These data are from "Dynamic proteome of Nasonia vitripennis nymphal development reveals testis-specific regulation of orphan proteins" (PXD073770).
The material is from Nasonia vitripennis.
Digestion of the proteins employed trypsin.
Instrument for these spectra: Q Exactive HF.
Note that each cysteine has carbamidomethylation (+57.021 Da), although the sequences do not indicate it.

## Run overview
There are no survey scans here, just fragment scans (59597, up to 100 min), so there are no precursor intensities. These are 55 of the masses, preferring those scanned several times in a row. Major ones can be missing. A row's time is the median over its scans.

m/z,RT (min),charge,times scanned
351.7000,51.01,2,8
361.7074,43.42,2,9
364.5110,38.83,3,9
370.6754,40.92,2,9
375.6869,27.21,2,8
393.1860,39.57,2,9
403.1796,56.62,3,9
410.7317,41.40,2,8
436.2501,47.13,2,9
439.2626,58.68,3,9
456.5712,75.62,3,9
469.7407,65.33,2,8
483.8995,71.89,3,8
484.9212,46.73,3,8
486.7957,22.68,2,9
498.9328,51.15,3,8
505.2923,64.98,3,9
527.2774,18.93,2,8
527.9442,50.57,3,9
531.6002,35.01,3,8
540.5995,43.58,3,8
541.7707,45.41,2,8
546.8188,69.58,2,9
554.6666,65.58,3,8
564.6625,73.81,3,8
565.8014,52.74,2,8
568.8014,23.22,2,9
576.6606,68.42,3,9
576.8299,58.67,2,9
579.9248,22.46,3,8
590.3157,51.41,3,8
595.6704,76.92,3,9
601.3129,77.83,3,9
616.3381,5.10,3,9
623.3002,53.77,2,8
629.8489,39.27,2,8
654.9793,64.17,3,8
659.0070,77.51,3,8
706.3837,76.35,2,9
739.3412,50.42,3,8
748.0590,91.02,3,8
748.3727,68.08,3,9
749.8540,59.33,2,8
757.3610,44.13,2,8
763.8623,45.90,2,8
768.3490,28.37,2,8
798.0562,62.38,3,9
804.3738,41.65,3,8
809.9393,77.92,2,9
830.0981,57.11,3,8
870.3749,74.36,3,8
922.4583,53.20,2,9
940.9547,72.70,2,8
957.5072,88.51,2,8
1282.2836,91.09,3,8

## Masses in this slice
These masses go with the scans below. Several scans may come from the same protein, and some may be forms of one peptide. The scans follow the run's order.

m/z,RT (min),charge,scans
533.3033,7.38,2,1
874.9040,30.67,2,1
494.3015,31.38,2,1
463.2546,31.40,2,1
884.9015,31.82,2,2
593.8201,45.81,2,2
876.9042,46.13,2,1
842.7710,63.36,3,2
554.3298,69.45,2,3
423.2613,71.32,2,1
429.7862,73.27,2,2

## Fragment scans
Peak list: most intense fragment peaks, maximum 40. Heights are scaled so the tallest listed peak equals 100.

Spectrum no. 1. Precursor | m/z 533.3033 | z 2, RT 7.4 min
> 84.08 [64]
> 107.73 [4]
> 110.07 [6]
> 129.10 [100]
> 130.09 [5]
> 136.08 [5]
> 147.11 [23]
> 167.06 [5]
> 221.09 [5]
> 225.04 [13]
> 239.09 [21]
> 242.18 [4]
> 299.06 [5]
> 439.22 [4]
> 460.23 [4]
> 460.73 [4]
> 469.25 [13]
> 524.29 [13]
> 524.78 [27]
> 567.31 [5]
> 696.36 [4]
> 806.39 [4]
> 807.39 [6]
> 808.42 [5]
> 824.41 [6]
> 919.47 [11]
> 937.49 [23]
What each peak is: 147.11 is y1, 439.22 is y3, 567.31 is y4, 696.36 is y5, 824.41 is y6, 937.49 is y7, 242.18 is b2, 129.10 is y1-H2O, 130.09 is y1-NH3, 806.39 is y6-H2O, 807.39 is y6-NH3, 524.29 is p-H2O 2+, 524.78 is p-NH3 2+, 84.08 is immonium K-NH3, 136.08 is immonium Y
Candidates, best first:
1) KLQEKYEK 99%
Protein: Choline/carnitine acyltransferase domain-containing protein (A0A7M7H5K0)

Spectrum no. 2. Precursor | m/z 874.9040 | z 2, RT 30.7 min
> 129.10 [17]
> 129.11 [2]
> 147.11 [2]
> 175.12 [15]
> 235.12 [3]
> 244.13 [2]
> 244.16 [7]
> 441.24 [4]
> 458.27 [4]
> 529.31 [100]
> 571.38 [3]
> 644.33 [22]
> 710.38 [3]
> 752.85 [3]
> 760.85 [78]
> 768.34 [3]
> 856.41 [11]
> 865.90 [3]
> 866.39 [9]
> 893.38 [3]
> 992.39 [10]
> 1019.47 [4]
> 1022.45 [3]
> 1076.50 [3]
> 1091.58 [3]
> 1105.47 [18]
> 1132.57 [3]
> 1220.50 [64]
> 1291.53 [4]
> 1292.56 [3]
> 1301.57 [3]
What each peak is: 175.12 is y1, 458.27 is y4, 529.31 is y5, 644.33 is y6, 856.41 is y8, 1019.47 is y9, 760.85 is y13 2+, 893.38 is b7, 1105.47 is b9, 1220.50 is b10, 1291.53 is b11, 441.24 is y4-NH3, 865.90 is p-H2O 2+, 866.39 is p-NH3 2+, 129.11 is immonium R
Candidates, best first:
1) IDCGQRYPDDAPSVR 99%
Protein: UBC core domain-containing protein (100122032, A0A7M7LMP9)

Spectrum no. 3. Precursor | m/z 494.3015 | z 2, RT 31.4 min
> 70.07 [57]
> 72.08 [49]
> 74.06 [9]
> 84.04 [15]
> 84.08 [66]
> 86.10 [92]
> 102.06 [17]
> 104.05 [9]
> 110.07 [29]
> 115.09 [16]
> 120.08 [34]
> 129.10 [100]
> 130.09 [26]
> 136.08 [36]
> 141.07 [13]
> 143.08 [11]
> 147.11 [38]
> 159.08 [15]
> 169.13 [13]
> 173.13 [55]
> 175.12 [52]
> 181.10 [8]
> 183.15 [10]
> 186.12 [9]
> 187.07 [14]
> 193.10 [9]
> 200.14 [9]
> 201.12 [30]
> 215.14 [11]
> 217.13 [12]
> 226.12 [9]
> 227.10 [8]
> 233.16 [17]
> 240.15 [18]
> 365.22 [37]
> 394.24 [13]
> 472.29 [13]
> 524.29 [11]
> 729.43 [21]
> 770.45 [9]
What each peak is: 175.12 is y1, 394.24 is y6 2+, 201.12 is b2, 770.45 is y6-NH3, 74.06 is a1, 173.13 is a2, 72.08 is immonium V, 84.04 is immonium E-H2O, 86.10 is immonium L/I, 102.06 is immonium E
Candidates, best first:
1) TVLTELRR 85%
2) other 15%
Protein: UBC core domain-containing protein (100122032, A0A7M7LMP9)

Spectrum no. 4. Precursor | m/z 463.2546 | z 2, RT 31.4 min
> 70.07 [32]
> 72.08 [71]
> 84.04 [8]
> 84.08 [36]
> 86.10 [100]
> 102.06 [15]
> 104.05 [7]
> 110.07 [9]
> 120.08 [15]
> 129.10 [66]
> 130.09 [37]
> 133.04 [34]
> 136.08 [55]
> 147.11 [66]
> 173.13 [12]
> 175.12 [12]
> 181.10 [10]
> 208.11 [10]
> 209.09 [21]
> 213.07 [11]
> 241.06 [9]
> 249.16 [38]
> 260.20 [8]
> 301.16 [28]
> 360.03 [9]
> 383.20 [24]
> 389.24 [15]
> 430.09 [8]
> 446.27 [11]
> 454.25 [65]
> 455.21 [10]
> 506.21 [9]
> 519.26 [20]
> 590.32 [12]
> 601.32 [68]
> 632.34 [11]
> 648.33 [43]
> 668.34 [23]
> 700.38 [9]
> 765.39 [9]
What each peak is: 147.11 is y1, 389.24 is y3, 601.32 is y5, 301.16 is y5 2+, 700.38 is y6, 129.10 is y1-H2O, 130.09 is y1-NH3, 208.11 is b2-H2O, 209.09 is b2-NH3, 519.26 is b5-H2O, 632.34 is b6-H2O, 454.25 is p-H2O 2+, 455.21 is internal PDLE, 70.07 is immonium P, 72.08 is immonium V, 84.04 is immonium E-H2O, 84.08 is immonium K-NH3, 86.10 is immonium L/I, 102.06 is immonium E
Candidates, best first:
1) QPVPDLEK 98%
Protein: Choline/carnitine acyltransferase domain-containing protein (A0A7M7H5K0)

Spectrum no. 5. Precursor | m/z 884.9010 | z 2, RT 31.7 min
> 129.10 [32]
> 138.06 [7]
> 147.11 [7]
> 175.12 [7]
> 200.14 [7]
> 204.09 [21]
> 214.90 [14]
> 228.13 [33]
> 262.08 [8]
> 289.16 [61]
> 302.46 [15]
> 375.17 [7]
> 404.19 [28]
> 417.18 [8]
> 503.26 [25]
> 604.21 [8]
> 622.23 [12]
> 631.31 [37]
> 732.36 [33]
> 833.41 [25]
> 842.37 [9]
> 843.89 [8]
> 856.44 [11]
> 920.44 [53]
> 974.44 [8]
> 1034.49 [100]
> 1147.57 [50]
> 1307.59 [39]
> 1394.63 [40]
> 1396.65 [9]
What each peak is: 175.12 is y1, 289.16 is y2, 404.19 is y3, 503.26 is y4, 631.31 is y6, 732.36 is y7, 833.41 is y8, 920.44 is y9, 1034.49 is y10, 1307.59 is y12, 1394.63 is y13, 228.13 is b2, 375.17 is b3, 622.23 is b5, 604.21 is b5-H2O, 200.14 is a2, 262.08 is internal NM[+15.9949]
Candidates, best first:
1) INM[+15.9949]SCINSTTGAVDNR 99%
Protein: UBC core domain-containing protein (100122032, A0A7M7LMP9)

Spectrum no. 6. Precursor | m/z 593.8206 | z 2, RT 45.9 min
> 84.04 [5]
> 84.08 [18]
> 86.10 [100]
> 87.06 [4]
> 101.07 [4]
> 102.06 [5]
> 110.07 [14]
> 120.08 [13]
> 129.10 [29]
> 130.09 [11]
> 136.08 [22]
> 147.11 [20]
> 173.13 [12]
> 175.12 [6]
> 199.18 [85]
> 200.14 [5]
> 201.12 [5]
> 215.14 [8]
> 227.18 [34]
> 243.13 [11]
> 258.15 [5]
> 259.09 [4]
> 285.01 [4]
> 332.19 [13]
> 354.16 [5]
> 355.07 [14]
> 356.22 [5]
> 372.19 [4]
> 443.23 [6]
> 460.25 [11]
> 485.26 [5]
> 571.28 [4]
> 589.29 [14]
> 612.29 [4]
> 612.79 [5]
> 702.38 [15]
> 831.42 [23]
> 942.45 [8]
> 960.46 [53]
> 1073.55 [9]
What each peak is: 147.11 is y1, 332.19 is y3, 460.25 is y4, 589.29 is y5, 702.38 is y6, 831.42 is y7, 960.46 is y8, 1073.55 is y9, 227.18 is b2, 356.22 is b3, 485.26 is b4, 129.10 is y1-H2O, 130.09 is y1-NH3, 258.15 is y2-NH3, 443.23 is y4-NH3, 571.28 is y5-H2O, 942.45 is y8-H2O, 199.18 is a2, 215.14 is internal LE-CO, 243.13 is internal LE, 259.09 is internal EE, 84.04 is immonium E-H2O, 84.08 is immonium K-NH3, 86.10 is immonium L/I, 101.07 is immonium Q, 102.06 is immonium E
Candidates, best first:
1) LLEELEQGQK 99%
Protein: UBC core domain-containing protein (100122032, A0A7M7LMP9)

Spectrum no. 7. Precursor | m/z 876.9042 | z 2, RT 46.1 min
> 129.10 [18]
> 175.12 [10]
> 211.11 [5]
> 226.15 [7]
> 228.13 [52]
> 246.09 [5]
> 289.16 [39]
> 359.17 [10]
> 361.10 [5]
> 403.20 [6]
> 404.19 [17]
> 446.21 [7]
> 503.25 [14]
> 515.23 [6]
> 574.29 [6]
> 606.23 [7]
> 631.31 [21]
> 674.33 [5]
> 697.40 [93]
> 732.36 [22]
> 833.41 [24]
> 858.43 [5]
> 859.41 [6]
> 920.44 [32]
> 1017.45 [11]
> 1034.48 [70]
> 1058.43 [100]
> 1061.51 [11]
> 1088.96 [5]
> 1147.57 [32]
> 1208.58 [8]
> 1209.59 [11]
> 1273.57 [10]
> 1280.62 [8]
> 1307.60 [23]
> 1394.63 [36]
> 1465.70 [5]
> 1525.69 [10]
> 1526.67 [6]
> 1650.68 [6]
Compared with scan 5, this peptide measures about 15.99 Da lighter. Shared peaks include scan 5's y4, y6, y7, y8, y9, y10, y12 and y13. Shifted by that mass: that scan's b3 to 359.17.
What each peak is: 175.12 is y1, 289.16 is y2, 404.19 is y3, 503.25 is y4, 574.29 is y5, 631.31 is y6, 732.36 is y7, 833.41 is y8, 920.44 is y9, 1034.48 is y10, 1147.57 is y11, 1307.60 is y12, 1394.63 is y13, 228.13 is b2, 359.17 is b3, 446.21 is b4, 1017.45 is y10-NH3, 211.11 is b2-NH3, 246.09 is internal NM
Candidates, best first:
1) INMSCINSTTGAVDNR 99%
Protein: UBC core domain-containing protein (100122032, A0A7M7LMP9)

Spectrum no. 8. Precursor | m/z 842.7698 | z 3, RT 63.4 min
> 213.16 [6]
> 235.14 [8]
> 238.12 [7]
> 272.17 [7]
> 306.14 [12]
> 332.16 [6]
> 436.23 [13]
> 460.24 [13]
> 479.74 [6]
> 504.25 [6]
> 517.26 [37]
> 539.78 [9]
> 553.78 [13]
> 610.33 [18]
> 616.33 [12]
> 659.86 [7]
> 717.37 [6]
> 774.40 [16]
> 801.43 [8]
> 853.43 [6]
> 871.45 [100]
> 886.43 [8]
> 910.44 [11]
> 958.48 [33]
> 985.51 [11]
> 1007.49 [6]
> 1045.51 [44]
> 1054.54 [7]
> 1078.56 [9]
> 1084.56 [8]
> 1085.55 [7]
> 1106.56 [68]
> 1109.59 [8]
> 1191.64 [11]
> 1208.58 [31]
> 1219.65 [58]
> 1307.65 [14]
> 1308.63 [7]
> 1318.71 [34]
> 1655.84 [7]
What each peak is: 460.24 is y4, 517.26 is y5, 616.33 is y6, 717.37 is y7, 774.40 is y8, 871.45 is y9, 436.23 is y9 2+, 958.48 is y10, 479.74 is y10 2+, 1045.51 is y11, 1208.58 is y12, 1307.65 is y13, 1054.54 is y20 2+, 306.14 is b3, 910.44 is b8, 1007.49 is b9, 504.25 is b9 2+, 1106.56 is b10, 553.78 is b10 2+, 1219.65 is b11, 610.33 is b11 2+, 1318.71 is b12, 659.86 is b12 2+, 1655.84 is b15, 853.43 is y9-H2O, 1078.56 is a10, 213.16 is internal VI
Candidates, best first:
1) AAYLGYRDPVIVYSSPGTVGPSEK 99%
Protein: Choline/carnitine acyltransferase domain-containing protein (A0A7M7H5K0)

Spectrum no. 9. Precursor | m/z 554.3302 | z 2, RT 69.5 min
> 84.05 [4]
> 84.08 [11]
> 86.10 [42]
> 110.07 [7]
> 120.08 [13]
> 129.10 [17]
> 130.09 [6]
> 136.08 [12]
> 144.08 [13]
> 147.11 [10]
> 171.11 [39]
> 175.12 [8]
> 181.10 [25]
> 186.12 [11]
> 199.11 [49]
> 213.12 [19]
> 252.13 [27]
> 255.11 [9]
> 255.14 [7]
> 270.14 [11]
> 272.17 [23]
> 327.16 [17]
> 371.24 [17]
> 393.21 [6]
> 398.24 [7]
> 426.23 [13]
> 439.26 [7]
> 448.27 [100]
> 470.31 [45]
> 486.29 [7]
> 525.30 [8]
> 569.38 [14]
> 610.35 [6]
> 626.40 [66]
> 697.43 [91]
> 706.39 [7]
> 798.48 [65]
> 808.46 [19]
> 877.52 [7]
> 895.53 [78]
What each peak is: 175.12 is y1, 272.17 is y2, 371.24 is y3, 470.31 is y4, 569.38 is y5, 626.40 is y6, 697.43 is y7, 798.48 is y8, 895.53 is y9, 448.27 is y9 2+, 213.12 is b2, 255.14 is y2-NH3, 877.52 is y9-H2O, 439.26 is y9-H2O 2+, 393.21 is b4-H2O, 171.11 is internal PT-CO, 181.10 is internal PT-H2O, 199.11 is internal PT, 252.13 is internal PTA-H2O, 270.14 is internal PTA, 327.16 is internal PTAG, 426.23 is internal PTAGV, 525.30 is internal PTAGVV
Candidates, best first:
1) [+42.0106]-AVPTAGVVVPR 99%
Protein: UBC core domain-containing protein (100122032, A0A7M7LMP9)

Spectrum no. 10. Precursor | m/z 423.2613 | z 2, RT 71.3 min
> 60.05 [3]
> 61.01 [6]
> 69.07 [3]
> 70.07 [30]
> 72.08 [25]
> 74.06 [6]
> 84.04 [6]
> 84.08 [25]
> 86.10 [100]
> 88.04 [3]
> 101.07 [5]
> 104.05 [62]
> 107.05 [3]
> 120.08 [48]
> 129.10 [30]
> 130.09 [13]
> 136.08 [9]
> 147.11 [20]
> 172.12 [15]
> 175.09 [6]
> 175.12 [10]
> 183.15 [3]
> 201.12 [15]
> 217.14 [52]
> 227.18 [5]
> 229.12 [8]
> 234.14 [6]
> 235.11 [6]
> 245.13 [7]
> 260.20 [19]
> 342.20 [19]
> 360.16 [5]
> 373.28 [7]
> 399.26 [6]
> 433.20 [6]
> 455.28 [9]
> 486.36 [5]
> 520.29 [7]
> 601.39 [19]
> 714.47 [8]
What each peak is: 147.11 is y1, 260.20 is y2, 373.28 is y3, 486.36 is y4, 601.39 is y5, 714.47 is y6, 245.13 is b2, 360.16 is b3, 129.10 is y1-H2O, 130.09 is y1-NH3, 217.14 is a2, 201.12 is internal LD-CO, 227.18 is internal LI, 229.12 is internal LD, 342.20 is internal LDL, 455.28 is internal LDLI, 84.08 is immonium K-NH3, 86.10 is immonium L/I, 88.04 is immonium D, 104.05 is immonium M
Candidates, best first:
1) MLDLILK 30%
2) MLDILLK 30%
3) MIDILLK 30%
These differ only by I and L, which have the same mass.
Protein: Uncharacterized protein (A0A7M7Q2G5)

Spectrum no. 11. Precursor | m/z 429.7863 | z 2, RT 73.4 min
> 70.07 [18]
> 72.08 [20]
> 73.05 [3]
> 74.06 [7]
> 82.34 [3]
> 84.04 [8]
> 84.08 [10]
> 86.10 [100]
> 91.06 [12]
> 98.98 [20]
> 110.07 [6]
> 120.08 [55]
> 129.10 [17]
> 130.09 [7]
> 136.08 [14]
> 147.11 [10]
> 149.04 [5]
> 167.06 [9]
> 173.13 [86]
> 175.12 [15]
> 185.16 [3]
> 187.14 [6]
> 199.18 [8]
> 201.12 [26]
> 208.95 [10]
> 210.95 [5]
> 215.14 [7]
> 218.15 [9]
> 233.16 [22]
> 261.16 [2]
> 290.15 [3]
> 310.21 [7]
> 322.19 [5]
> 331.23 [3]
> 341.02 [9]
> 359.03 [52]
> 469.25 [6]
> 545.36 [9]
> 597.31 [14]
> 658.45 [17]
What each peak is: 147.11 is y1, 218.15 is y2, 331.23 is y3, 545.36 is y5, 658.45 is y6, 201.12 is b2, 129.10 is y1-H2O, 130.09 is y1-NH3, 173.13 is a2, 187.14 is internal LT-CO, 215.14 is internal LT, 74.06 is immonium T, 84.08 is immonium K-NH3, 86.10 is immonium L/I
Candidates, best first:
1) SILTLLAK 99%
Protein: Uncharacterized protein (A0A7M7GG30)

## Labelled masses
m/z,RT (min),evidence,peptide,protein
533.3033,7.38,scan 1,KLQEKYEK,Choline/carnitine acyltransferase domain-containing protein (A0A7M7H5K0)
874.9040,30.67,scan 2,IDCGQRYPDDAPSVR,UBC core domain-containing protein (A0A7M7LMP9)
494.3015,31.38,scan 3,TVLTELRR,UBC core domain-containing protein (A0A7M7LMP9)
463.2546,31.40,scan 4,QPVPDLEK,Choline/carnitine acyltransferase domain-containing protein (A0A7M7H5K0)
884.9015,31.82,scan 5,INM[+15.9949]SCINSTTGAVDNR,UBC core domain-containing protein (A0A7M7LMP9)
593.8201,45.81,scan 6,LLEELEQGQK,UBC core domain-containing protein (A0A7M7LMP9)
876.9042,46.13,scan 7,INMSCINSTTGAVDNR,UBC core domain-containing protein (A0A7M7LMP9)
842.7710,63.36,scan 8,AAYLGYRDPVIVYSSPGTVGPSEK,Choline/carnitine acyltransferase domain-containing protein (A0A7M7H5K0)
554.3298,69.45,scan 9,[+42.0106]-AVPTAGVVVPR,UBC core domain-containing protein (A0A7M7LMP9)
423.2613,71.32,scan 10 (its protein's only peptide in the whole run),MLDLILK (I or L uncertain),Uncharacterized protein (A0A7M7Q2G5) (rests on one peptide)
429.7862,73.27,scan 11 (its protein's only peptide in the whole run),SILTLLAK,Uncharacterized protein (A0A7M7GG30) (rests on one peptide)

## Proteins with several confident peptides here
- Scans 1, 4 and 8: 3 peptides of Choline/carnitine acyltransferase domain-containing protein (A0A7M7H5K0). These scans cover residues 158-165, 206-213 and 225-248 of its 734 residues.
- Scans 2, 3, 5, 6, 7 and 9: 5 peptides of UBC core domain-containing protein (100122032, A0A7M7LMP9). These scans cover residues 2-12, 16-25, 68-82, 87-102 and 118-125 of its 144 residues.